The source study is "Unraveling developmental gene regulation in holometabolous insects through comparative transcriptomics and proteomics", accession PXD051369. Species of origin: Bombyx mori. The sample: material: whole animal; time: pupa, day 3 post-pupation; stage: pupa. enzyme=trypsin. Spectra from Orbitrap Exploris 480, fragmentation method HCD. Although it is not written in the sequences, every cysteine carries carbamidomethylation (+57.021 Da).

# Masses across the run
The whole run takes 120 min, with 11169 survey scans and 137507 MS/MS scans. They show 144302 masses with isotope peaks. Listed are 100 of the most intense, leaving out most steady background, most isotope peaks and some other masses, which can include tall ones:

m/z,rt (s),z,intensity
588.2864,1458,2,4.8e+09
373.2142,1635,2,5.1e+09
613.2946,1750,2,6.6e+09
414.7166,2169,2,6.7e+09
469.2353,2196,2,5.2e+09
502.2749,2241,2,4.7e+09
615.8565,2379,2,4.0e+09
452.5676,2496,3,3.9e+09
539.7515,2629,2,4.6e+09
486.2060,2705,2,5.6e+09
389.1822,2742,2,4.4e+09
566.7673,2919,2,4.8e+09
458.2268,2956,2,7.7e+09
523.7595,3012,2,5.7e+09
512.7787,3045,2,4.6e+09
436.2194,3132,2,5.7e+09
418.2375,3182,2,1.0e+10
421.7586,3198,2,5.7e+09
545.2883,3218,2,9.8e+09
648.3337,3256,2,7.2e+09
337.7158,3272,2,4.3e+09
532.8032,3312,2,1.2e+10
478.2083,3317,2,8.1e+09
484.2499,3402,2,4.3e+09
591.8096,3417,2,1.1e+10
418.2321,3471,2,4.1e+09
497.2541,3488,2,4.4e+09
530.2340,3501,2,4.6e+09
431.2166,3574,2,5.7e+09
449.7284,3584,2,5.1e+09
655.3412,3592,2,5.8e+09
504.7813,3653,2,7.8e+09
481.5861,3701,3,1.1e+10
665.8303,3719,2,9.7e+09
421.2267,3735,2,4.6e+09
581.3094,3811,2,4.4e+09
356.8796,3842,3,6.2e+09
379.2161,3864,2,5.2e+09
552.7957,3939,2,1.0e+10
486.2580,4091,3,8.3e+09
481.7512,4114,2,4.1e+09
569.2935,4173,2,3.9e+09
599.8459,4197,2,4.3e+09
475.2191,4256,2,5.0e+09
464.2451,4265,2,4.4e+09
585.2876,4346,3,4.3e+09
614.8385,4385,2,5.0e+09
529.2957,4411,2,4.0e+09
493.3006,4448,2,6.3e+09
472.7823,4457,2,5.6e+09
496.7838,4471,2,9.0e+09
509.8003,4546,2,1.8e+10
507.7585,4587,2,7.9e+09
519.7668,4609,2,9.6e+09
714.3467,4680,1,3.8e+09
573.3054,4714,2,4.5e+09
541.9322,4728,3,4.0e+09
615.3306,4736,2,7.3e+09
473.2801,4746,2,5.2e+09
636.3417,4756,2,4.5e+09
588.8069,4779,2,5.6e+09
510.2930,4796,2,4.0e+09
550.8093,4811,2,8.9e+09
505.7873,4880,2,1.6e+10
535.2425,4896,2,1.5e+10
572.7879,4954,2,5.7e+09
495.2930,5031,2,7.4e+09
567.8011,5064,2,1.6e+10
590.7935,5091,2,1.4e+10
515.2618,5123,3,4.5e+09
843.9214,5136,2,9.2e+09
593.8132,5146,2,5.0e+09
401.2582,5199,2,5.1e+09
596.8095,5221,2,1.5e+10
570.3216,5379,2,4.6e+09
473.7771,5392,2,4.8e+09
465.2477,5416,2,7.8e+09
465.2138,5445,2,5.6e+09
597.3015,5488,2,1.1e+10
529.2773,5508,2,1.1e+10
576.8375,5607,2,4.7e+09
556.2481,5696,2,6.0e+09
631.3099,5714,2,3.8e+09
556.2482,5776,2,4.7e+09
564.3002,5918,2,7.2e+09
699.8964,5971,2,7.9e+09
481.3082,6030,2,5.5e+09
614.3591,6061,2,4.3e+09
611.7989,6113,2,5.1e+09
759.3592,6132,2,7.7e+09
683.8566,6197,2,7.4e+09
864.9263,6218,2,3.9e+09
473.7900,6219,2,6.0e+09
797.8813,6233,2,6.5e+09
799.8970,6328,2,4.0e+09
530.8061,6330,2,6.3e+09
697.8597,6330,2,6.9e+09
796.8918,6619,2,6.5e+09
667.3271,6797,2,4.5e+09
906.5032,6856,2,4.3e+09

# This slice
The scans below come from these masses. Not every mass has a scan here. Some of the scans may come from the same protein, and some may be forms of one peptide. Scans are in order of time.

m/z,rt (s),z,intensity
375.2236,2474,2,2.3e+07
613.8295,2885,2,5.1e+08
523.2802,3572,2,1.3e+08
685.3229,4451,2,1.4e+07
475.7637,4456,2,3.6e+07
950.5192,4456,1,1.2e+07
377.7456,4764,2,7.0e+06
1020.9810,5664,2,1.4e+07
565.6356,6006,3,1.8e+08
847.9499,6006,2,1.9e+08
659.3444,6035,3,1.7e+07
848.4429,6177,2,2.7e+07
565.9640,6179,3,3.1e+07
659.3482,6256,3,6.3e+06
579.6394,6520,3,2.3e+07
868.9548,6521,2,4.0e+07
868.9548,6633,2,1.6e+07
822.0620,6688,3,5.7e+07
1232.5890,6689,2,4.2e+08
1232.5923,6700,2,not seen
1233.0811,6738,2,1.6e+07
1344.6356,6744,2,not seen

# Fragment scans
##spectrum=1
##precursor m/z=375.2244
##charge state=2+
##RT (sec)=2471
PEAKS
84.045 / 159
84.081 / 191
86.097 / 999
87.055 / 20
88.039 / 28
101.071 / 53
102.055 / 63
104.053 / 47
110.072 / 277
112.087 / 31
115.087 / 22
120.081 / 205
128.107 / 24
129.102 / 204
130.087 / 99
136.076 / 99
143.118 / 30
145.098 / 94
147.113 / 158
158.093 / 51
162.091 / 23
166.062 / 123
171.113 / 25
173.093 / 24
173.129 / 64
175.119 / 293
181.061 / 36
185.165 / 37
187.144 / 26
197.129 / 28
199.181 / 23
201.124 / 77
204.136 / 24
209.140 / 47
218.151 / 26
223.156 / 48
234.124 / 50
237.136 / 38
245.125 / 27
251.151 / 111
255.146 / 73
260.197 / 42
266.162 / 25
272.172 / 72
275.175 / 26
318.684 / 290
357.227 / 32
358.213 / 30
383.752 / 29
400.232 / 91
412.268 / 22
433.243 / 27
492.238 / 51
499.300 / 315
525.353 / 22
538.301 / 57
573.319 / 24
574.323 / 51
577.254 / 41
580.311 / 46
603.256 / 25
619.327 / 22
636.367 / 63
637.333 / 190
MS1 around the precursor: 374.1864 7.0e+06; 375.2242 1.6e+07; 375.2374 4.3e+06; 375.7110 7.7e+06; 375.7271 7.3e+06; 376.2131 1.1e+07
Proposed peptides:
1) HIVGAPR	55%
Source protein: Origin recognition complex subunit 3 (ORC3, D3VW58), if the peptide is right
Fragment assignments: 86.097 is immonium L/I, 110.072 is immonium H, 112.087 is immonium R-NH3, 158.093 is y1-NH3+, 175.119 is y1+, 223.156 is a2+, 251.151 is b2+, 255.146 is y2-NH3+, 272.172 is y2+, 400.232 is y4+, 499.300 is y5+

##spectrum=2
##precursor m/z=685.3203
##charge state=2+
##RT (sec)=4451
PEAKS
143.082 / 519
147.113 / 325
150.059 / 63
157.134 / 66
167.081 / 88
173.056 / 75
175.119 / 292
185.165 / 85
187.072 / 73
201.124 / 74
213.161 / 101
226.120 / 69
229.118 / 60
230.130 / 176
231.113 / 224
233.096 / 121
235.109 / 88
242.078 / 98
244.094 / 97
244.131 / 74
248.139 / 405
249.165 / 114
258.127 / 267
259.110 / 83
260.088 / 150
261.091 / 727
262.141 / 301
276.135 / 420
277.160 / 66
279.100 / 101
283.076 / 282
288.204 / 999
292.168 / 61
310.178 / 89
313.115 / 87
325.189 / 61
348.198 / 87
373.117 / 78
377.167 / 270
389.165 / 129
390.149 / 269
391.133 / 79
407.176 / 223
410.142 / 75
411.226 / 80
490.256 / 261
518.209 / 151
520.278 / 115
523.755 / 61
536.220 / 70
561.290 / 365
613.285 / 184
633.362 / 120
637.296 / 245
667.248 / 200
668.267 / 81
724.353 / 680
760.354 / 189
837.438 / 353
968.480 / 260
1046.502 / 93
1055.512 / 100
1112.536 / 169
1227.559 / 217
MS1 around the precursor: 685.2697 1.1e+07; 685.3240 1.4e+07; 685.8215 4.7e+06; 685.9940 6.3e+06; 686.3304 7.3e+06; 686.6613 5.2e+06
Proposed peptides:
1) AADGSMIYALDDK	99%
Source protein: Ommochrome-binding protein-like (A0A8R2QZG2)
Fragment assignments: 143.082 is b2+, 147.113 is y1+, 242.078 is int(DGS-H2O), 244.094 is int(ADG), 244.131 is y2-H2O+, 260.088 is int(DGS), 262.141 is y2+, 377.167 is y3+, 490.256 is y4+, 561.290 is y5+, 724.353 is y6+, 837.438 is y7+, 968.480 is y8+, 1055.512 is y9+, 1112.536 is y10+, 1227.559 is y11+

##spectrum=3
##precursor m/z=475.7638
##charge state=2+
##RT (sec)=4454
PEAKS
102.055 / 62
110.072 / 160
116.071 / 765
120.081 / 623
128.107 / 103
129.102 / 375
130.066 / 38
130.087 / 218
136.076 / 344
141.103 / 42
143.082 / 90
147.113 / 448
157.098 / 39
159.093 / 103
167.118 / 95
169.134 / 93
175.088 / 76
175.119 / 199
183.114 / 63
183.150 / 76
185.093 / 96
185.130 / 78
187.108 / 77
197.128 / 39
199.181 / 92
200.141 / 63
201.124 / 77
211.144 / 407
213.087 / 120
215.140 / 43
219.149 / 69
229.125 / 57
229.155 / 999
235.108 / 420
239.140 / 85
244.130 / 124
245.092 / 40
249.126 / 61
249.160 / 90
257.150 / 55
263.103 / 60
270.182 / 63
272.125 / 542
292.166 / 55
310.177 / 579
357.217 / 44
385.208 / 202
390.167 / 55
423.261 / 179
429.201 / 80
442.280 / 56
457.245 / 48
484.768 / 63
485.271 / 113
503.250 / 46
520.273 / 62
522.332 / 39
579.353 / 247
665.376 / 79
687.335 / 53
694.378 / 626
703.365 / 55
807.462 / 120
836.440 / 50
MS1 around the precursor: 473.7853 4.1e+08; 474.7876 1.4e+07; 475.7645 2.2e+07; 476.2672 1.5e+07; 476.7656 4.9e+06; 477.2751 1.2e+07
Proposed peptides:
1) [Acetyl]-TIDGVLYK	90%
Source protein: Ommochrome-binding protein-like (A0A8R2QZG2)
Fragment assignments: 116.071 is a1+, 129.102 is y1-H2O+, 130.087 is y1-NH3+, 136.076 is immonium Y, 147.113 is y1+, 157.098 is int(GV), 229.155 is a2+, 239.140 is b2-H2O+, 257.150 is b2+, 270.182 is int(GVL), 272.125 is int(DGV), 292.166 is y2-H2O+, 310.177 is y2+, 385.208 is int(IDGV), 423.261 is y3+, 429.201 is b4+, 522.332 is y4+, 579.353 is y5+, 694.378 is y6+, 807.462 is y7+

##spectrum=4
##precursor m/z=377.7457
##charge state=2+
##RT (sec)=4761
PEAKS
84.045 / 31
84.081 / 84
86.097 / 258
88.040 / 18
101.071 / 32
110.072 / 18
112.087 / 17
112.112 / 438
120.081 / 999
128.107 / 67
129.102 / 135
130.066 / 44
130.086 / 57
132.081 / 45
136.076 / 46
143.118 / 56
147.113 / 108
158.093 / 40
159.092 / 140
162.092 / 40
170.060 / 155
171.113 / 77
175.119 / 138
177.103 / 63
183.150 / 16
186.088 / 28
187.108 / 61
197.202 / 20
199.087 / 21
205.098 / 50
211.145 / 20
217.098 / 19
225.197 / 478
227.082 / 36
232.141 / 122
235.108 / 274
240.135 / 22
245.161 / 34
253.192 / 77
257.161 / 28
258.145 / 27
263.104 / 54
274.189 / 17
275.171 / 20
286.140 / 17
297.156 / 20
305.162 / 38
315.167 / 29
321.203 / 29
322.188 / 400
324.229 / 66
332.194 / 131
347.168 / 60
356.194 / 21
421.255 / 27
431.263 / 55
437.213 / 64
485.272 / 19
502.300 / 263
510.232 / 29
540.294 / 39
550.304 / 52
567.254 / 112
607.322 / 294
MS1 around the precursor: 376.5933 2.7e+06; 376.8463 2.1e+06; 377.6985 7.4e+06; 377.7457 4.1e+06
Proposed peptides:
1) [Delta:H(2)C(2)]-LIAVGQK	85%
Source protein: Ommochrome-binding protein-like (A0A8R2QZG2)
Fragment assignments: 84.045 is immonium Q-NH3, 84.081 is immonium K-NH3, 86.097 is immonium L/I, 101.071 is immonium Q, 112.112 is a1+, 129.102 is y1-H2O+, 130.086 is y1-NH3+, 147.113 is y1+, 225.197 is a2+, 253.192 is b2+, 257.161 is y2-H2O+, 258.145 is y2-NH3+, 275.171 is y2+, 315.167 is y3-NH3+, 324.229 is b3+, 332.194 is y3+, 356.194 is int(AVGQ), 431.263 is y4+, 485.272 is y5-NH3+, 502.300 is y5+

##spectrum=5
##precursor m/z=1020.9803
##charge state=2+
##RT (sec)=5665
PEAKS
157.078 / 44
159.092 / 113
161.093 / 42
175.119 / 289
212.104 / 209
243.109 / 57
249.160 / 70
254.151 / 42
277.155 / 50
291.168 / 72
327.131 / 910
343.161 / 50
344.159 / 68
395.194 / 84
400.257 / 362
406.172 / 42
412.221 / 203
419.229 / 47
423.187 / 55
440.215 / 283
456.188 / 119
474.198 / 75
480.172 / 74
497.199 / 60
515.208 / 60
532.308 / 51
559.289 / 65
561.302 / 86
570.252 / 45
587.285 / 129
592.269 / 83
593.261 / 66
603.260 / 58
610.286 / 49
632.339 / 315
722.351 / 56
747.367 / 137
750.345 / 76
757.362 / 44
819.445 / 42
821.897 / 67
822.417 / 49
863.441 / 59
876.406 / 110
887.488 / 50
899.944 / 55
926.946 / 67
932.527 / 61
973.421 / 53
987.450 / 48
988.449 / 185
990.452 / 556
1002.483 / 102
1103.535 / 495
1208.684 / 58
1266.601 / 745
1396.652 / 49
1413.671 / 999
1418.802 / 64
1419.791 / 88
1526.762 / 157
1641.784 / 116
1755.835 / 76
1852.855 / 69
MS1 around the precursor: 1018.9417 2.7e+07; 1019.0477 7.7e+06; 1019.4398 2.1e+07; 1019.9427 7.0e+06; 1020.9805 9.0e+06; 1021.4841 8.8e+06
Proposed peptides:
1) STPNDIFYINEDAGTLDR	99%
Source protein: Ommochrome-binding protein-like (A0A8R2QZG2)
Fragment assignments: 161.093 is a2+, 175.119 is y1+, 212.104 is int(PN), 249.160 is int(YI-CO), 277.155 is int(YI), 327.131 is int(PND), 343.161 is int(NDI), 440.215 is int(PNDI), 497.199 is b5-H2O+, 515.208 is b5+, 561.302 is y5+, 587.285 is int(PNDIF), 610.286 is b6-H2O+, 632.339 is y6+, 747.367 is y7+, 750.345 is int(PNDIFY), 757.362 is b7-H2O+, 876.406 is y8+, 926.946 is y16++, 973.421 is y9-NH3+, 990.452 is y9+, 1103.535 is y10+, 1266.601 is y11+, 1396.652 is y12-NH3+, 1413.671 is y12+, 1526.762 is y13+, 1641.784 is y14+, 1755.835 is y15+

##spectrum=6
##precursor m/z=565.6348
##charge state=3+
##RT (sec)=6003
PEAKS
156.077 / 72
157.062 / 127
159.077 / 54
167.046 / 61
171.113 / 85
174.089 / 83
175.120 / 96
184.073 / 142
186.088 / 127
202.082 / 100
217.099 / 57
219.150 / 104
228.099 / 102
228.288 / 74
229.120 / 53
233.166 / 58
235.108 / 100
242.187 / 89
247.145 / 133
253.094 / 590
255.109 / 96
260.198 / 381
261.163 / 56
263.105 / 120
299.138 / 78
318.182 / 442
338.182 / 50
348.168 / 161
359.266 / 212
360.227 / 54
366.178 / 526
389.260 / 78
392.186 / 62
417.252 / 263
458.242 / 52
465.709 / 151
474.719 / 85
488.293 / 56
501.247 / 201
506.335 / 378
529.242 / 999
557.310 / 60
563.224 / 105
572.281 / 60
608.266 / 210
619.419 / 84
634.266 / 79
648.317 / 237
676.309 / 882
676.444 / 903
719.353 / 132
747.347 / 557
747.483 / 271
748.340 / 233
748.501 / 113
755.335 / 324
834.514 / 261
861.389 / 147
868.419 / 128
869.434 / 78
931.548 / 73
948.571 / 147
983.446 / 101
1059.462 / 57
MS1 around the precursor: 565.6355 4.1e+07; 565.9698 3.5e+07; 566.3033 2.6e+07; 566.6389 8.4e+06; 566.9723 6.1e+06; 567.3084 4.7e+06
Proposed peptides:
1) HDIYFANSAGIFVLK	99%
Source protein: Ommochrome-binding protein-like (A0A8R2QZG2)
Fragment assignments: 159.077 is int(SA), 171.113 is int(GI), 174.089 is int(NS-CO), 184.073 is int(NS-H2O), 186.088 is int(AN), 202.082 is int(NS), 219.150 is int(FV-CO), 229.120 is int(DI), 233.166 is int(IF-CO), 242.187 is y2-H2O+, 247.145 is int(FV), 253.094 is b2+, 260.198 is y2+, 261.163 is int(IF), 318.182 is int(GIF), 338.182 is a3+, 348.168 is b3-H2O+, 359.266 is y3+, 360.227 is int(IFV), 366.178 is b3+, 392.186 is int(DIY), 417.252 is int(GIFV), 465.709 is b8-H2O++, 474.719 is b8++, 501.247 is a4+, 506.335 is y4+, 529.242 is b4+, 619.419 is y5+, 648.317 is a5+, 676.309 is b5+, 676.444 is y6+, 719.353 is a6+, 747.347 is b6+, 747.483 is y7+, 834.514 is y8+, 861.389 is b7+, 1059.462 is b10-NH3+

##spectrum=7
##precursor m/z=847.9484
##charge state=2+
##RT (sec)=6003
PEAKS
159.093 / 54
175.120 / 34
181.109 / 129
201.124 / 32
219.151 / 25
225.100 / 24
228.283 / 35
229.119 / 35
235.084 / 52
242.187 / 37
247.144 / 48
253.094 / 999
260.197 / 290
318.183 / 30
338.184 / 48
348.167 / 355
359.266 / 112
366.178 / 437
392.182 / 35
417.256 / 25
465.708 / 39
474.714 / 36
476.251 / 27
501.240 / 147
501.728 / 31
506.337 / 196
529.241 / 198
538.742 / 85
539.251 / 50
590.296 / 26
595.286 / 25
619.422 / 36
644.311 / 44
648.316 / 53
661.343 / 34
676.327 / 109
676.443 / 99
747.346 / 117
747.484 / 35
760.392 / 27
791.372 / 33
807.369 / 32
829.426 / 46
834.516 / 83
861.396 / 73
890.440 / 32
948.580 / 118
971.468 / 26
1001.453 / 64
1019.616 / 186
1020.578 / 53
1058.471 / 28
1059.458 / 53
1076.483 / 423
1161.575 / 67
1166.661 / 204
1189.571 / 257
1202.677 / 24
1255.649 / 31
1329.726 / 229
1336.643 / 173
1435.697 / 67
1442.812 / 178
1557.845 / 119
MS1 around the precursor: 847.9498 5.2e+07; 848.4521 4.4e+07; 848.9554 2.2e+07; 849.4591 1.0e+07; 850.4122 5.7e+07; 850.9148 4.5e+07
The same neutral mass as scan 6, at another charge and at about the same time. Recurring here: scan 6's b8++, y2+, y3+, y4+, y5+, y6+, y7+ and y8+.
Proposed peptides:
1) HDIYFANSAGIFVLK	99%
Source protein: Ommochrome-binding protein-like (A0A8R2QZG2)
Fragment assignments: 201.124 is int(DI-CO), 219.151 is int(FV-CO), 225.100 is a2+, 229.119 is int(DI), 235.084 is b2-H2O+, 242.187 is y2-H2O+, 247.144 is int(FV), 253.094 is b2+, 260.197 is y2+, 318.183 is int(GIF), 338.184 is a3+, 348.167 is b3-H2O+, 359.266 is y3+, 366.178 is b3+, 392.182 is int(DIY), 465.708 is b8-H2O++, 474.714 is b8++, 501.728 is b9-NH3++, 506.337 is y4+, 529.241 is b4+, 538.742 is b10++, 539.251 is int(DIYF), 595.286 is b11++, 619.422 is y5+, 676.443 is y6+, 747.346 is b6+, 747.484 is y7+, 834.516 is y8+, 861.396 is b7+, 1001.453 is b9-H2O+, 1058.471 is b10-H2O+, 1059.458 is b10-NH3+, 1076.483 is b10+, 1161.575 is a11+, 1166.661 is y11+, 1189.571 is b11+, 1329.726 is y12+, 1336.643 is b12+, 1435.697 is b13+, 1442.812 is y13+, 1557.845 is y14+

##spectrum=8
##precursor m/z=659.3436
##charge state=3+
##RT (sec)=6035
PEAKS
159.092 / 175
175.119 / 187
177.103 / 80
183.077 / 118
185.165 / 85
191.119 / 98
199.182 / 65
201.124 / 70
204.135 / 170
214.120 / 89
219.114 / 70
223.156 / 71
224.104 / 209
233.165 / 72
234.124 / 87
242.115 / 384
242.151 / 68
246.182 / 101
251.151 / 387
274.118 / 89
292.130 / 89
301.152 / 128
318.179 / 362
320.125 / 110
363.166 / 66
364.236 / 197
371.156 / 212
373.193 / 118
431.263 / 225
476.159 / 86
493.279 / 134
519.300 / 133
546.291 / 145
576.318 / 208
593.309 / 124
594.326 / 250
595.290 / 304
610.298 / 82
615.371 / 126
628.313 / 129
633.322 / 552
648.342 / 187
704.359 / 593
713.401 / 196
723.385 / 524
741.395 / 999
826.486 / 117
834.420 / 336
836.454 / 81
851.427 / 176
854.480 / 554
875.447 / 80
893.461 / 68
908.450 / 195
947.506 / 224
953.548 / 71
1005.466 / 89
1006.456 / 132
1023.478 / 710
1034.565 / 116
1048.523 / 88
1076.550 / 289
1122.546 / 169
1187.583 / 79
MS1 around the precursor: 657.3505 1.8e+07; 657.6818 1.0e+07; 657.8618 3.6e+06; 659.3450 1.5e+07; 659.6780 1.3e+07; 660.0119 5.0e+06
Proposed peptides:
1) IHLETFIVN[Deamidated]GFASDINGK	99%
Source protein: Ommochrome-binding protein-like (A0A8R2QZG2)
Fragment assignments: 191.119 is int(FA-CO), 204.135 is y2+, 219.114 is int(FA), 223.156 is a2+, 251.151 is b2+, 301.152 is y3-NH3+, 318.179 is y3+, 320.125 is int(N[Deamidated]GF), 363.166 is int(GFAS), 364.236 is b3+, 431.263 is y4+, 493.279 is b4+, 546.291 is y5+, 576.318 is b5-H2O+, 594.326 is b5+, 633.322 is y6+, 704.359 is y7+, 713.401 is a6+, 723.385 is b6-H2O+, 741.395 is b6+, 826.486 is a7+, 851.427 is y8+, 854.480 is b7+, 908.450 is y9+, 953.548 is b8+, 1005.466 is y10-H2O+, 1006.456 is y10-NH3+, 1023.478 is y10+, 1122.546 is y11+

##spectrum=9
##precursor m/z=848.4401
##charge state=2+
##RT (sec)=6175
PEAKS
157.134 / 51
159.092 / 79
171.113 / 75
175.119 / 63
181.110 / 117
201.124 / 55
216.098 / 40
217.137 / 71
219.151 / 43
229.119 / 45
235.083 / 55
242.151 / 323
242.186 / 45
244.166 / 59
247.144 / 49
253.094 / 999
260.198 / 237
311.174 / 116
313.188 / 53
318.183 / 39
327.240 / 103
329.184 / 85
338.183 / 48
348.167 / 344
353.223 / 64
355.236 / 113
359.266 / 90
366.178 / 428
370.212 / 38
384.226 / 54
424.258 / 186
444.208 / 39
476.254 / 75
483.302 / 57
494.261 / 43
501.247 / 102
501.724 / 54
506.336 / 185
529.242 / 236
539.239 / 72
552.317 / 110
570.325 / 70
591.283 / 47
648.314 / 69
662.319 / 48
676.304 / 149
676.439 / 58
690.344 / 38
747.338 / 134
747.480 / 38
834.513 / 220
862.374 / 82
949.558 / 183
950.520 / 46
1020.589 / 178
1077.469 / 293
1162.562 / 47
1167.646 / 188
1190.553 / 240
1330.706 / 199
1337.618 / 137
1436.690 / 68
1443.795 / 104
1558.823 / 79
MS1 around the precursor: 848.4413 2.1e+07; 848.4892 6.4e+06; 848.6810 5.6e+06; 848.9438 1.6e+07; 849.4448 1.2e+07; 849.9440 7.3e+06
Compared with scan 6, the neutral mass is about 0.98 Da heavier. Recurring here: scan 6's b4+, b5+, y2+, y3+, y4+, y6+, y7+ and y8+. Moved by the same mass: that scan's b7+ to 862.374.
Proposed peptides:
1) HDIYFAN[Deamidated]SAGIFVLK	99%
Source protein: Ommochrome-binding protein-like (A0A8R2QZG2)
Fragment assignments: 171.113 is int(GI), 201.124 is int(DI-CO), 216.098 is int(SAG), 219.151 is int(FV-CO), 229.119 is int(DI), 235.083 is b2-H2O+, 242.151 is int(AGI), 242.186 is y2-H2O+, 247.144 is int(FV), 253.094 is b2+, 260.198 is y2+, 318.183 is int(GIF), 329.184 is int(SAGI), 338.183 is a3+, 348.167 is b3-H2O+, 359.266 is y3+, 366.178 is b3+, 501.247 is a4+, 501.724 is b9-H2O++, 506.336 is y4+, 529.242 is b4+, 539.239 is b10++, 648.314 is a5+, 676.304 is b5+, 676.439 is y6+, 747.480 is y7+, 834.513 is y8+, 862.374 is b7+, 1077.469 is b10+, 1162.562 is a11+, 1167.646 is y11+, 1190.553 is b11+, 1330.706 is y12+, 1337.618 is b12+, 1436.690 is b13+, 1443.795 is y13+, 1558.823 is y14+

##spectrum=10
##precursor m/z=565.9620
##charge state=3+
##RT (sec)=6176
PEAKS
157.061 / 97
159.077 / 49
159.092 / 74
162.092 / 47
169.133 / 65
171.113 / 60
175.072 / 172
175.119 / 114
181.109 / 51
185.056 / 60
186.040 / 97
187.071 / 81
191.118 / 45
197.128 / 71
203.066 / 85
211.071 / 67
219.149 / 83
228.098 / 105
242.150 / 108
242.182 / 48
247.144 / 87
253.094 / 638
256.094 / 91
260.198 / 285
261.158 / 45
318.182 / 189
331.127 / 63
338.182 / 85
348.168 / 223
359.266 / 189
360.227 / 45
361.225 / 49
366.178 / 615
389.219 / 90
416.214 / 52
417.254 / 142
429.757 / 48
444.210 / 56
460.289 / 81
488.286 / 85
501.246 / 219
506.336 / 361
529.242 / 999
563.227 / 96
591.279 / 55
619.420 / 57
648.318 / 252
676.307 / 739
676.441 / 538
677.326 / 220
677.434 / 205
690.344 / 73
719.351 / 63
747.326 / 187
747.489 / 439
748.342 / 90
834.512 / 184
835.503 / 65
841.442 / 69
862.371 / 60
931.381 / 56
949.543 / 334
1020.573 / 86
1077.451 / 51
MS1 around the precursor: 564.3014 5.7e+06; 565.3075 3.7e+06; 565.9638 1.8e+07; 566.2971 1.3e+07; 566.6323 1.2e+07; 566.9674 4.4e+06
The same neutral mass as scan 9, in a different charge state and at about the same time. The peaks in common include scan 9's b4+, b5+, b7+, y2+, y3+, y4+, y6+ and y8+.
Proposed peptides:
1) HDIYFAN[Deamidated]SAGIFVLK	99%
Source protein: Ommochrome-binding protein-like (A0A8R2QZG2)
Fragment assignments: 159.077 is int(SA), 171.113 is int(GI), 175.072 is int(N[Deamidated]S-CO), 185.056 is int(N[Deamidated]S-H2O), 187.071 is int(AN[Deamidated]), 203.066 is int(N[Deamidated]S), 219.149 is int(FV-CO), 242.150 is int(AGI), 247.144 is int(FV), 253.094 is b2+, 260.198 is y2+, 318.182 is int(GIF), 331.127 is int(N[Deamidated]SAG), 338.182 is a3+, 348.168 is b3-H2O+, 359.266 is y3+, 360.227 is int(IFV), 366.178 is b3+, 389.219 is int(AGIF), 417.254 is int(GIFV), 501.246 is a4+, 506.336 is y4+, 529.242 is b4+, 619.420 is y5+, 648.318 is a5+, 676.307 is b5+, 676.441 is y6+, 834.512 is y8+, 862.371 is b7+, 949.543 is y9+, 1020.573 is y10+

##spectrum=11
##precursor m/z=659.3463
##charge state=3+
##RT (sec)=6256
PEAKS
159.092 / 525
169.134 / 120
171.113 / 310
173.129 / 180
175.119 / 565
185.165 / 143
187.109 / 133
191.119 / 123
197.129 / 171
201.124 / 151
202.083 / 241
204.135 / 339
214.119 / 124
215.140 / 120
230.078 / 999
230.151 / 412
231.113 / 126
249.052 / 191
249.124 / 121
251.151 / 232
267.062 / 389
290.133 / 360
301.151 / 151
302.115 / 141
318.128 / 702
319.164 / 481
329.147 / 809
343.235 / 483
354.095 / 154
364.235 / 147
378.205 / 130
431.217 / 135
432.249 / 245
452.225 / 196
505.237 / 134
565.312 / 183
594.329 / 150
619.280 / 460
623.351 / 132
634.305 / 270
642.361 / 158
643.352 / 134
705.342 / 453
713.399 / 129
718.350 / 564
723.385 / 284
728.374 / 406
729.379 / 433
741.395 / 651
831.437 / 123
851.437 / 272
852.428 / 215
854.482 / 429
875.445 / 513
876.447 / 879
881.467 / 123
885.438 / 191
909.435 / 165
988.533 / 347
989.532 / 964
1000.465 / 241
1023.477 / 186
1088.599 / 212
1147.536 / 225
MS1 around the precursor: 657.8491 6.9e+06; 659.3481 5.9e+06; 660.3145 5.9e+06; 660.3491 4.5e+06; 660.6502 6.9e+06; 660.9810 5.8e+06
Same precursor as scan 8, but 4 min later. A modification may sit on another residue here, which would move the fragments between the two sites. Recurring here: scan 8's b2+, b3+, b5+, b6+, b7+, y2+ and y10+.
Proposed peptides:
1) IHLETFIVNGFASDIN[Deamidated]GK	98%
Source protein: Ommochrome-binding protein-like (A0A8R2QZG2)
Fragment assignments: 187.109 is y2-NH3+, 204.135 is y2+, 251.151 is b2+, 301.151 is y3-H2O+, 319.164 is y3+, 364.235 is b3+, 432.249 is y4+, 594.329 is b5+, 634.305 is y6+, 705.342 is y7+, 713.399 is a6+, 723.385 is b6-H2O+, 741.395 is b6+, 854.482 is b7+, 909.435 is y9+, 1023.477 is y10+

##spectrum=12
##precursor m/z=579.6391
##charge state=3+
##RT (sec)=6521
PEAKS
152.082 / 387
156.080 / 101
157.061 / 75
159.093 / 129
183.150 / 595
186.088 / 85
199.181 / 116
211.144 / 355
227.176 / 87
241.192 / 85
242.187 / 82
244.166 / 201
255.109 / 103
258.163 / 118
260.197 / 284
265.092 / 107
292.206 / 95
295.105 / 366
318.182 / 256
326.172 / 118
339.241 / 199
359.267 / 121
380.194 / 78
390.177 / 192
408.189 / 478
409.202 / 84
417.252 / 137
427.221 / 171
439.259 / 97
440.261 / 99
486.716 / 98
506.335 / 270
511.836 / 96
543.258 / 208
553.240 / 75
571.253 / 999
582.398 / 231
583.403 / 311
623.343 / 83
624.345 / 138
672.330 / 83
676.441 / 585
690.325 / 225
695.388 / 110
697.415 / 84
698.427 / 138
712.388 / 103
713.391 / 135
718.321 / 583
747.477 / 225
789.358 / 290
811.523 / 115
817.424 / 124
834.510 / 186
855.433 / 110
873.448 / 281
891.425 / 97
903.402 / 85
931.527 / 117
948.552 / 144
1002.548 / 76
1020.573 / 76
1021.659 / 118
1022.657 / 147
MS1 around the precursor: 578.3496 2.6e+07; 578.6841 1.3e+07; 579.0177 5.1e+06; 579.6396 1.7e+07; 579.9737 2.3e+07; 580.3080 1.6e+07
Relative to scan 6, this peptide measures about 42.01 Da heavier. The peaks in common include that scan's y2+, y3+, y4+, y6+, y7+ and y8+. Shifted by that mass: scan 6's b2+ to 295.105, b3+ to 408.189, b4+ to 571.253, b5+ to 718.321, b6+ to 789.358.
Proposed peptides:
1) [Acetyl]-HDIYFANSAGIFVLK	85%
Source protein: Ommochrome-binding protein-like (A0A8R2QZG2)
Fragment assignments: 152.082 is a1+, 186.088 is int(AN), 242.187 is y2-H2O+, 260.197 is y2+, 295.105 is b2+, 318.182 is int(GIF), 359.267 is y3+, 380.194 is a3+, 390.177 is b3-H2O+, 408.189 is b3+, 417.252 is int(GIFV), 486.716 is b8-H2O++, 506.335 is y4+, 543.258 is a4+, 553.240 is b4-H2O+, 571.253 is b4+, 676.441 is y6+, 690.325 is a5+, 713.391 is y13-NH3++, 718.321 is b5+, 747.477 is y7+, 789.358 is b6+, 834.510 is y8+, 903.402 is b7+, 931.527 is y9-NH3+, 948.552 is y9+

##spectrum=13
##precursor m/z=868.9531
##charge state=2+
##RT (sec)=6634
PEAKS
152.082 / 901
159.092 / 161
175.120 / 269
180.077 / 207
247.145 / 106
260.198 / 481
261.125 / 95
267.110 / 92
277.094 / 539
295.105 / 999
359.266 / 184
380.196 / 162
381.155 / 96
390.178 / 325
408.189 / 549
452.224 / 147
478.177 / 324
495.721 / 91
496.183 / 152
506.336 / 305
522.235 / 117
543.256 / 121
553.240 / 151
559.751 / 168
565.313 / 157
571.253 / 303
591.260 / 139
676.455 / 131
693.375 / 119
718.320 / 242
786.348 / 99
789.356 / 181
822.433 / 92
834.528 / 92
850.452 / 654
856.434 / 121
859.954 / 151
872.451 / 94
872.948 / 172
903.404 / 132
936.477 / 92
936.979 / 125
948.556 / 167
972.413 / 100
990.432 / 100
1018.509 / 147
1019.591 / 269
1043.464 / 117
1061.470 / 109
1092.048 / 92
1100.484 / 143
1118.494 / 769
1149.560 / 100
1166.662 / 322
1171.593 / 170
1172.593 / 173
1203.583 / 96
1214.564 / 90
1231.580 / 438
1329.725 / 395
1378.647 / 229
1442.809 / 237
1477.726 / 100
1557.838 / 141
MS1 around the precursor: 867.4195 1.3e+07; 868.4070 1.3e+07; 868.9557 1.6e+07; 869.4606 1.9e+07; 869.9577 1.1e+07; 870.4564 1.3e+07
The same neutral mass as scan 12, in a different charge state, but 2 min later. Shared peaks include that scan's b4+, b5+, b6+, b7+, y2+, y3+, y4+ and y9+.
Proposed peptides:
1) [Acetyl]-HDIYFANSAGIFVLK	70%
Source protein: Ommochrome-binding protein-like (A0A8R2QZG2), if the peptide is right
Fragment assignments: 152.082 is a1+, 180.077 is b1+, 247.145 is int(FV), 260.198 is y2+, 267.110 is a2+, 277.094 is b2-H2O+, 295.105 is b2+, 359.266 is y3+, 380.196 is a3+, 390.178 is b3-H2O+, 408.189 is b3+, 495.721 is b8++, 506.336 is y4+, 522.235 is b9-H2O++, 543.256 is a4+, 553.240 is b4-H2O+, 559.751 is b10++, 571.253 is b4+, 718.320 is b5+, 789.356 is b6+, 859.954 is prec-H2O++, 903.404 is b7+, 948.556 is y9+, 990.432 is b8+, 1019.591 is y10+, 1043.464 is b9-H2O+, 1061.470 is b9+, 1100.484 is b10-H2O+, 1118.494 is b10+, 1166.662 is y11+, 1203.583 is a11+, 1231.580 is b11+, 1329.725 is y12+, 1378.647 is b12+, 1442.809 is y13+, 1477.726 is b13+, 1557.838 is y14+

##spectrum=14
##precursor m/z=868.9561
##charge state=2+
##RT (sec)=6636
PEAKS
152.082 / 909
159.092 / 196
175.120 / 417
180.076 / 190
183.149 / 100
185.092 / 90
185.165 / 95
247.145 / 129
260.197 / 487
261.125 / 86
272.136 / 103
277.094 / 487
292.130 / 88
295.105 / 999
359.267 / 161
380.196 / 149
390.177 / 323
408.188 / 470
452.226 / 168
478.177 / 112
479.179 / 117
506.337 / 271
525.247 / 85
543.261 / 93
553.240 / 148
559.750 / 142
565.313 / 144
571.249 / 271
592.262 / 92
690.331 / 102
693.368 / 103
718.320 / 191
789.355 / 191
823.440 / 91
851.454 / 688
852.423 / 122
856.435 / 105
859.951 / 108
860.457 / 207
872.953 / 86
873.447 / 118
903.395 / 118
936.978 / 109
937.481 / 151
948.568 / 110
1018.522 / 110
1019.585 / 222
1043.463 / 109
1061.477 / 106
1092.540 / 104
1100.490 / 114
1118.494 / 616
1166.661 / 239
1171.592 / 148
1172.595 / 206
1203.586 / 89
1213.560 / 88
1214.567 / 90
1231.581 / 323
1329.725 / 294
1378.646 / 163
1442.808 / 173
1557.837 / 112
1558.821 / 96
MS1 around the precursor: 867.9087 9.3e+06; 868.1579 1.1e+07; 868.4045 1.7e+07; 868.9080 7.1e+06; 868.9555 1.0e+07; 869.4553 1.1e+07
Same neutral mass as scan 12, at another charge, but 2 min later. Recurring here: that scan's b3+, b4+, b5+, b6+, b7+, y2+, y3+ and y4+.
Proposed peptides:
1) [Acetyl]-HDIYFANSAGIFVLK	75%
Source protein: Ommochrome-binding protein-like (A0A8R2QZG2), if the peptide is right
Fragment assignments: 152.082 is a1+, 180.076 is b1+, 247.145 is int(FV), 260.197 is y2+, 277.094 is b2-H2O+, 295.105 is b2+, 359.267 is y3+, 380.196 is a3+, 390.177 is b3-H2O+, 408.188 is b3+, 506.337 is y4+, 543.261 is a4+, 553.240 is b4-H2O+, 559.750 is b10++, 571.249 is b4+, 690.331 is a5+, 718.320 is b5+, 789.355 is b6+, 859.951 is prec-H2O++, 860.457 is prec-H2O++ isotope, 903.395 is b7+, 1019.585 is y10+, 1043.463 is b9-H2O+, 1061.477 is b9+, 1100.490 is b10-H2O+, 1118.494 is b10+, 1166.661 is y11+, 1203.586 is a11+, 1213.560 is b11-H2O+, 1214.567 is b11-H2O+ isotope, 1231.581 is b11+, 1329.725 is y12+, 1378.646 is b12+, 1442.808 is y13+, 1557.837 is y14+

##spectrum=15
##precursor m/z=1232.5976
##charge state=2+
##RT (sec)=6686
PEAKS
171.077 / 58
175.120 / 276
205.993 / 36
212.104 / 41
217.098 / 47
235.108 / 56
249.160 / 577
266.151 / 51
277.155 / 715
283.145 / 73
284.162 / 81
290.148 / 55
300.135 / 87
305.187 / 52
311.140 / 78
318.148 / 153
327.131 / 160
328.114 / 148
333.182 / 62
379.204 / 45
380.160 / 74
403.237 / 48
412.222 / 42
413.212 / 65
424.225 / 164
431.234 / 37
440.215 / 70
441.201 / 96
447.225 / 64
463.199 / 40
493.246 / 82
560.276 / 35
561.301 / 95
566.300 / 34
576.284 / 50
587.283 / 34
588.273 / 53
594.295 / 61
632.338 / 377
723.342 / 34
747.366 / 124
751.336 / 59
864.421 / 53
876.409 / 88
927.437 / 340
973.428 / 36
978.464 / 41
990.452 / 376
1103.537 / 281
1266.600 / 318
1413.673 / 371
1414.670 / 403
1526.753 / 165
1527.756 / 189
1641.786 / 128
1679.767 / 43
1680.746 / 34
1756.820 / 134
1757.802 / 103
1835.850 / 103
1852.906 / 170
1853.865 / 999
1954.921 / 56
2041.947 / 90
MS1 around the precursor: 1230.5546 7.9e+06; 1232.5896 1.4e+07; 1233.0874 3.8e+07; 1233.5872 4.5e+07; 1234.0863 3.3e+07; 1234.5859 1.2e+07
Compared with scan 5, this peptide measures about 423.23 Da heavier. Recurring here: that scan's y7+, y8+, y9+, y10+, y11+, y12+, y13+ and y14+.
Proposed peptides:
1) LYFSTPNDIFYINEDAGTLDR	90%
Source protein: Ommochrome-binding protein-like (A0A8R2QZG2)
Fragment assignments: 175.120 is y1+, 212.104 is int(PN), 217.098 is int(FS-H2O), 235.108 is int(FS), 249.160 is a2+, 277.155 is b2+, 283.145 is int(YF-CO), 290.148 is y2+, 311.140 is int(YF), 327.131 is int(PND), 424.225 is b3+, 440.215 is int(PNDI), 493.246 is b4-H2O+, 561.301 is y5+, 587.283 is int(PNDIF), 594.295 is b5-H2O+, 632.338 is y6+, 747.366 is y7+, 876.409 is y8+, 973.428 is y9-NH3+, 990.452 is y9+, 1103.537 is y10+, 1266.600 is y11+, 1413.673 is y12+, 1414.670 is y12+ isotope, 1526.753 is y13+, 1527.756 is y13+ isotope, 1641.786 is y14+, 1835.850 is y16-NH3+

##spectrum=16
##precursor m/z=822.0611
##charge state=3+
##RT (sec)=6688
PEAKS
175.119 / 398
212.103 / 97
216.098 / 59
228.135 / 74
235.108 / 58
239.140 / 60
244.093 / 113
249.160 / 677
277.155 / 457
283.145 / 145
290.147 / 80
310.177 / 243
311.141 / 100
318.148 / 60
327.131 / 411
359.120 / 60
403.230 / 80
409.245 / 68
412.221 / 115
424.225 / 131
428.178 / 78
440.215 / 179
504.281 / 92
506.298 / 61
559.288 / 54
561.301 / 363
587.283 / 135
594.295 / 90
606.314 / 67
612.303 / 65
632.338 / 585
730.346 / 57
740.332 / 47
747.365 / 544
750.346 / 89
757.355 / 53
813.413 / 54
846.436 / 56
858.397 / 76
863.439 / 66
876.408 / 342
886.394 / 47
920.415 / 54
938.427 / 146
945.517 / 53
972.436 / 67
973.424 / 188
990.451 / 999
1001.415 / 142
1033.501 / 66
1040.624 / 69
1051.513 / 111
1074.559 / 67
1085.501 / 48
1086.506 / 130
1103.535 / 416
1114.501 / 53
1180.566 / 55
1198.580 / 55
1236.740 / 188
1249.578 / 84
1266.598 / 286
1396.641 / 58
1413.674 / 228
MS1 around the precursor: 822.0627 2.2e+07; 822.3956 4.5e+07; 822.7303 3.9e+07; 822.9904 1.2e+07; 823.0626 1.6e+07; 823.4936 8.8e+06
The same neutral mass as scan 15, in a different charge state and at about the same time. Shared peaks include scan 15's y5+, y6+, y7+, y8+, y9+, y10+, y11+ and y12+.
Proposed peptides:
1) LYFSTPNDIFYINEDAGTLDR	99%
Source protein: Ommochrome-binding protein-like (A0A8R2QZG2)
Fragment assignments: 175.119 is y1+, 212.103 is int(PN), 216.098 is int(NE-CO), 228.135 is int(IN), 235.108 is int(FS), 244.093 is int(NE), 249.160 is a2+, 277.155 is b2+, 283.145 is int(YF-CO), 290.147 is y2+, 311.141 is int(YF), 327.131 is int(PND), 359.120 is int(NED), 403.230 is y3+, 424.225 is b3+, 428.178 is int(TPND), 440.215 is int(PNDI), 504.281 is y4+, 561.301 is y5+, 587.283 is int(PNDIF), 594.295 is b5-H2O+, 612.303 is b5+, 632.338 is y6+, 747.365 is y7+, 750.346 is int(PNDIFY), 858.397 is y8-H2O+, 876.408 is y8+, 920.415 is b8-H2O+, 938.427 is b8+, 972.436 is y9-H2O+, 973.424 is y9-NH3+, 990.451 is y9+, 1033.501 is b9-H2O+, 1051.513 is b9+, 1086.506 is y10-NH3+, 1103.535 is y10+, 1180.566 is b10-H2O+, 1198.580 is b10+, 1249.578 is y11-NH3+, 1266.598 is y11+, 1396.641 is y12-NH3+, 1413.674 is y12+

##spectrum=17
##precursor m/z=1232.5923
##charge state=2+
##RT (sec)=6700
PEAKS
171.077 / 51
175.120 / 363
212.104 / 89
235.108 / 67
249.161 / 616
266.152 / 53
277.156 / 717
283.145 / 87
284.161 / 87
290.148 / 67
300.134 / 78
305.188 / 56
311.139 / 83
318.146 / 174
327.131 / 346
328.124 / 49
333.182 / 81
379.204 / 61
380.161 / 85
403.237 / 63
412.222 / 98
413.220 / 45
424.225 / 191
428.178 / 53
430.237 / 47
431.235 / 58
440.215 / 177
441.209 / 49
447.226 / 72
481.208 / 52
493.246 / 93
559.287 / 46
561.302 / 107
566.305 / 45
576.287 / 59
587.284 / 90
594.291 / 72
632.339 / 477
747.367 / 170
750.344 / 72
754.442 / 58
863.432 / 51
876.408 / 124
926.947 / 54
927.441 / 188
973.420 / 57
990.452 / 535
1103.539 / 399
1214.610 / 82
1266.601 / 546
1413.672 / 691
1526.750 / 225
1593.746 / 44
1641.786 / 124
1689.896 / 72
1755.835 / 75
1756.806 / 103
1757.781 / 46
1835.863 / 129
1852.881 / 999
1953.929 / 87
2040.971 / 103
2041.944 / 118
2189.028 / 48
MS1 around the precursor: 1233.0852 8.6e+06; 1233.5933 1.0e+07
Same neutral mass as scan 16, at another charge and at about the same time. The peaks in common include that scan's y5+, y6+, y7+, y8+, y9+, y10+, y11+ and y12+.
Proposed peptides:
1) LYFSTPNDIFYINEDAGTLDR	99%
Source protein: Ommochrome-binding protein-like (A0A8R2QZG2)
Fragment assignments: 175.120 is y1+, 212.104 is int(PN), 235.108 is int(FS), 249.161 is a2+, 277.156 is b2+, 283.145 is int(YF-CO), 290.148 is y2+, 311.139 is int(YF), 327.131 is int(PND), 403.237 is y3+, 424.225 is b3+, 428.178 is int(TPND), 440.215 is int(PNDI), 493.246 is b4-H2O+, 561.302 is y5+, 587.284 is int(PNDIF), 594.291 is b5-H2O+, 632.339 is y6+, 747.367 is y7+, 876.408 is y8+, 926.947 is y16++, 973.420 is y9-NH3+, 990.452 is y9+, 1103.539 is y10+, 1266.601 is y11+, 1413.672 is y12+, 1526.750 is y13+, 1641.786 is y14+, 1755.835 is y15+, 1835.863 is y16-NH3+, 1852.881 is y16+, 1953.929 is y17+, 2040.971 is y18+

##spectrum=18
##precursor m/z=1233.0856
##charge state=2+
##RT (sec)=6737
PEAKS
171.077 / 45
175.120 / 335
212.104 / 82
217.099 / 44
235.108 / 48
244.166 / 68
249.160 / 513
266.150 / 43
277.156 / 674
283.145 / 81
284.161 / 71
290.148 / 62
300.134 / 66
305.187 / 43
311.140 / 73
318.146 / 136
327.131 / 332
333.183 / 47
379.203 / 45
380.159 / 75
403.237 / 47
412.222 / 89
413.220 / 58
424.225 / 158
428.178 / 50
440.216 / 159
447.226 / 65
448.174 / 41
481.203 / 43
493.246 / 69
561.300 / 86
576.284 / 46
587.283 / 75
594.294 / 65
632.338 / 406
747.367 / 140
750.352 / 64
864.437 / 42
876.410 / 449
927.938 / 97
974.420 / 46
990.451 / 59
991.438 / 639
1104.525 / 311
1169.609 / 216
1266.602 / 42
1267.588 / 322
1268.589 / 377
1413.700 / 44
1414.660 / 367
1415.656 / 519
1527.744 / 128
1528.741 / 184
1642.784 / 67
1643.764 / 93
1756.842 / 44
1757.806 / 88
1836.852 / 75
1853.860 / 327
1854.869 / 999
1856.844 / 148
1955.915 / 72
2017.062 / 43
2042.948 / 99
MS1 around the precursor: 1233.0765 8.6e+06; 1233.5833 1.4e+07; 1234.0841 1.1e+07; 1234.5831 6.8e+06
Compared with scan 15, this peptide measures about 0.98 Da heavier. The peaks in common include that scan's b2+, b3+, y1+, y2+, y5+, y6+, y7+ and y8+. Shifted by that mass: that scan's y9+ to 991.438, y10+ to 1104.525, y11+ to 1267.588, y12+ to 1414.660, y13+ to 1527.744.
Proposed peptides:
1) LYFSTPNDIFYIN[Deamidated]EDAGTLDR	99%
Source protein: Ommochrome-binding protein-like (A0A8R2QZG2)
Fragment assignments: 175.120 is y1+, 212.104 is int(PN), 217.099 is int(FS-H2O), 235.108 is int(FS), 249.160 is a2+, 277.156 is b2+, 283.145 is int(YF-CO), 290.148 is y2+, 311.140 is int(YF), 327.131 is int(PND), 403.237 is y3+, 424.225 is b3+, 428.178 is int(TPND), 440.216 is int(PNDI), 493.246 is b4-H2O+, 561.300 is y5+, 587.283 is int(PNDIF), 594.294 is b5-H2O+, 632.338 is y6+, 747.367 is y7+, 750.352 is int(PNDIFY), 876.410 is y8+, 974.420 is y9-NH3+, 991.438 is y9+, 1104.525 is y10+, 1267.588 is y11+, 1268.589 is y11+ isotope, 1414.660 is y12+, 1415.656 is y12+ isotope, 1527.744 is y13+, 1528.741 is y13+ isotope, 1642.784 is y14+, 1836.852 is y16-NH3+, 1853.860 is y16+

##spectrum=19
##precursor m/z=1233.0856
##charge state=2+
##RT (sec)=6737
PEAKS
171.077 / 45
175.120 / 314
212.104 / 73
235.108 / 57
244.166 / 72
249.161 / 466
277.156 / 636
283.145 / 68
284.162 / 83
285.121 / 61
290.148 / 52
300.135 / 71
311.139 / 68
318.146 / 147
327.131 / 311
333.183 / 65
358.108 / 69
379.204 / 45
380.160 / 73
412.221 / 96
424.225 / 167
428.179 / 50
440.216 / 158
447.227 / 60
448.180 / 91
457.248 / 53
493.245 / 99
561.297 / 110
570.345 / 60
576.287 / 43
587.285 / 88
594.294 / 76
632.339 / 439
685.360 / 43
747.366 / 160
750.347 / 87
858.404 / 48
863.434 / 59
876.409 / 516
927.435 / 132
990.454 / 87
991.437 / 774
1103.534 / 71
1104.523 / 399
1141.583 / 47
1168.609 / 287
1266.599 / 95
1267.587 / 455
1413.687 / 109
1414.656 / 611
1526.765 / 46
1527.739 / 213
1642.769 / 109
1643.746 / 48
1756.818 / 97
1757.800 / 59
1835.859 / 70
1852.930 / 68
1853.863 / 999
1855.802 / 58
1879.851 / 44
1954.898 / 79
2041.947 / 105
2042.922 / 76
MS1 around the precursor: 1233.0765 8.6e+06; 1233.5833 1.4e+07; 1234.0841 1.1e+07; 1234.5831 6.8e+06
Same precursor as scan 18 and at about the same time. Shared peaks include that scan's y8+, y9+, y10+, y11+, y12+, y13+, y14+ and y16+.
Proposed peptides:
1) LYFSTPNDIFYIN[Deamidated]EDAGTLDR	99%
Source protein: Ommochrome-binding protein-like (A0A8R2QZG2)
Fragment assignments: 175.120 is y1+, 212.104 is int(PN), 235.108 is int(FS), 249.161 is a2+, 277.156 is b2+, 283.145 is int(YF-CO), 290.148 is y2+, 311.139 is int(YF), 327.131 is int(PND), 424.225 is b3+, 428.179 is int(TPND), 440.216 is int(PNDI), 493.245 is b4-H2O+, 561.297 is y5+, 587.285 is int(PNDIF), 594.294 is b5-H2O+, 632.339 is y6+, 747.366 is y7+, 750.347 is int(PNDIFY), 858.404 is y8-H2O+, 876.409 is y8+, 927.435 is y16++, 991.437 is y9+, 1104.523 is y10+, 1267.587 is y11+, 1414.656 is y12+, 1527.739 is y13+, 1642.769 is y14+, 1756.818 is y15+, 1835.859 is y16-H2O+, 1853.863 is y16+, 1954.898 is y17+, 2041.947 is y18+

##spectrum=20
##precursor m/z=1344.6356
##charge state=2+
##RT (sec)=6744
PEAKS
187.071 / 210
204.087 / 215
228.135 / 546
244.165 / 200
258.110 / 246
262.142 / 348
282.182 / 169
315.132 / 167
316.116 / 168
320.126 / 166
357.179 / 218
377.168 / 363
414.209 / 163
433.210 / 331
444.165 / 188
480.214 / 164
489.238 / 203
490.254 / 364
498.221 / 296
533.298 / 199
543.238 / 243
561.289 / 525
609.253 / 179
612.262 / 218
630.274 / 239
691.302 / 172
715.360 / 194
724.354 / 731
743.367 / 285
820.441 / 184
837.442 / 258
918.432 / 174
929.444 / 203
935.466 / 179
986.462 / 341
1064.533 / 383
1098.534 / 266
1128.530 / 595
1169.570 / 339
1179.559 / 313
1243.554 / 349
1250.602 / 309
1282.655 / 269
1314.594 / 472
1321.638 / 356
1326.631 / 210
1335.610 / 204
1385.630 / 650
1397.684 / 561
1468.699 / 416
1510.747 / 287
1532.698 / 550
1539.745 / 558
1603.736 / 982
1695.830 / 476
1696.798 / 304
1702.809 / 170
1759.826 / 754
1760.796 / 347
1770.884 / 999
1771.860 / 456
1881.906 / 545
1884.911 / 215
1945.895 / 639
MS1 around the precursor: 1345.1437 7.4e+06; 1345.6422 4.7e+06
Relative to scan 2, this peptide measures about 1318.63 Da heavier. The peaks in common include that scan's y2+, y3+, y4+, y5+, y6+ and y7+.
Proposed peptides:
1) VQEGESIWGVAFAADGSM[Oxidation]IYALDDK	99%
Source protein: Ommochrome-binding protein-like (A0A8R2QZG2)
Fragment assignments: 187.071 is int(EG), 228.135 is b2+, 258.110 is int(QE), 262.142 is y2+, 315.132 is int(QEG), 316.116 is int(EGE), 357.179 is b3+, 377.168 is y3+, 490.254 is y4+, 543.238 is b5+, 561.289 is y5+, 612.262 is b6-H2O+, 630.274 is b6+, 715.360 is a7+, 724.354 is y6+, 743.367 is b7+, 837.442 is y7+, 929.444 is b8+, 986.462 is b9+, 1064.533 is y10-CH4SO+, 1128.530 is y10+, 1179.559 is y11-CH4SO+, 1243.554 is y11+, 1250.602 is y12-CH4SO+, 1314.594 is y12+, 1321.638 is y13-CH4SO+, 1385.630 is y13+, 1468.699 is y14-CH4SO+, 1532.698 is y14+, 1539.745 is y15-CH4SO+, 1603.736 is y15+, 1695.830 is y17-CH4SO+, 1702.809 is y16+, 1759.826 is y17+, 1881.906 is y18-CH4SO+, 1945.895 is y18+

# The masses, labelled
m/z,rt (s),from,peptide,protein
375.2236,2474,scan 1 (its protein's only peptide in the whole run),HIVGAPR (uncertain),"ORC3, if the peptide is right (rests on one peptide)"
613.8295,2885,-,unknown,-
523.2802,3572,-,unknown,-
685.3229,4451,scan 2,AADGSMIYALDDK,Ommochrome-binding protein-like (A0A8R2QZG2)
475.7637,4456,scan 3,[Acetyl]-TIDGVLYK,Ommochrome-binding protein-like (A0A8R2QZG2)
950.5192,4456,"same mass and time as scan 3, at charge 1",[Acetyl]-TIDGVLYK,Ommochrome-binding protein-like (A0A8R2QZG2)
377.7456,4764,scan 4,[Delta:H(2)C(2)]-LIAVGQK,Ommochrome-binding protein-like (A0A8R2QZG2)
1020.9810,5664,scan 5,STPNDIFYINEDAGTLDR,Ommochrome-binding protein-like (A0A8R2QZG2)
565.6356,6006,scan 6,HDIYFANSAGIFVLK,Ommochrome-binding protein-like (A0A8R2QZG2)
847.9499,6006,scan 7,HDIYFANSAGIFVLK,Ommochrome-binding protein-like (A0A8R2QZG2)
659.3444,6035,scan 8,IHLETFIVN[Deamidated]GFASDINGK,Ommochrome-binding protein-like (A0A8R2QZG2)
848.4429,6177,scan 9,HDIYFAN[Deamidated]SAGIFVLK,Ommochrome-binding protein-like (A0A8R2QZG2)
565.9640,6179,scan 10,HDIYFAN[Deamidated]SAGIFVLK,Ommochrome-binding protein-like (A0A8R2QZG2)
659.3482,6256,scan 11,IHLETFIVNGFASDIN[Deamidated]GK,Ommochrome-binding protein-like (A0A8R2QZG2)
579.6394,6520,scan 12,[Acetyl]-HDIYFANSAGIFVLK,Ommochrome-binding protein-like (A0A8R2QZG2)
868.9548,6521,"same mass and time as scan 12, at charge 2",[Acetyl]-HDIYFANSAGIFVLK,Ommochrome-binding protein-like (A0A8R2QZG2)
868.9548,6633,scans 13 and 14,[Acetyl]-HDIYFANSAGIFVLK (uncertain),"Ommochrome-binding protein-like (A0A8R2QZG2), if the peptide is right"
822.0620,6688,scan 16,LYFSTPNDIFYINEDAGTLDR,Ommochrome-binding protein-like (A0A8R2QZG2)
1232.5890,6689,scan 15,LYFSTPNDIFYINEDAGTLDR,Ommochrome-binding protein-like (A0A8R2QZG2)
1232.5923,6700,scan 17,LYFSTPNDIFYINEDAGTLDR,Ommochrome-binding protein-like (A0A8R2QZG2)
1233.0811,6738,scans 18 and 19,LYFSTPNDIFYIN[Deamidated]EDAGTLDR,Ommochrome-binding protein-like (A0A8R2QZG2)
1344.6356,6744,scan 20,VQEGESIWGVAFAADGSM[Oxidation]IYALDDK,Ommochrome-binding protein-like (A0A8R2QZG2)

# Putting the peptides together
- Scans 2, 3, 4, 5, 6, 7, 8, 9, 10, 11, 12, 15, 16, 17, 18, 19 and 20: 8 peptides of Ommochrome-binding protein-like (A0A8R2QZG2). These scans cover residues 180-248 and 252-276 of its 283 residues. Scans 13 and 14 may belong here too.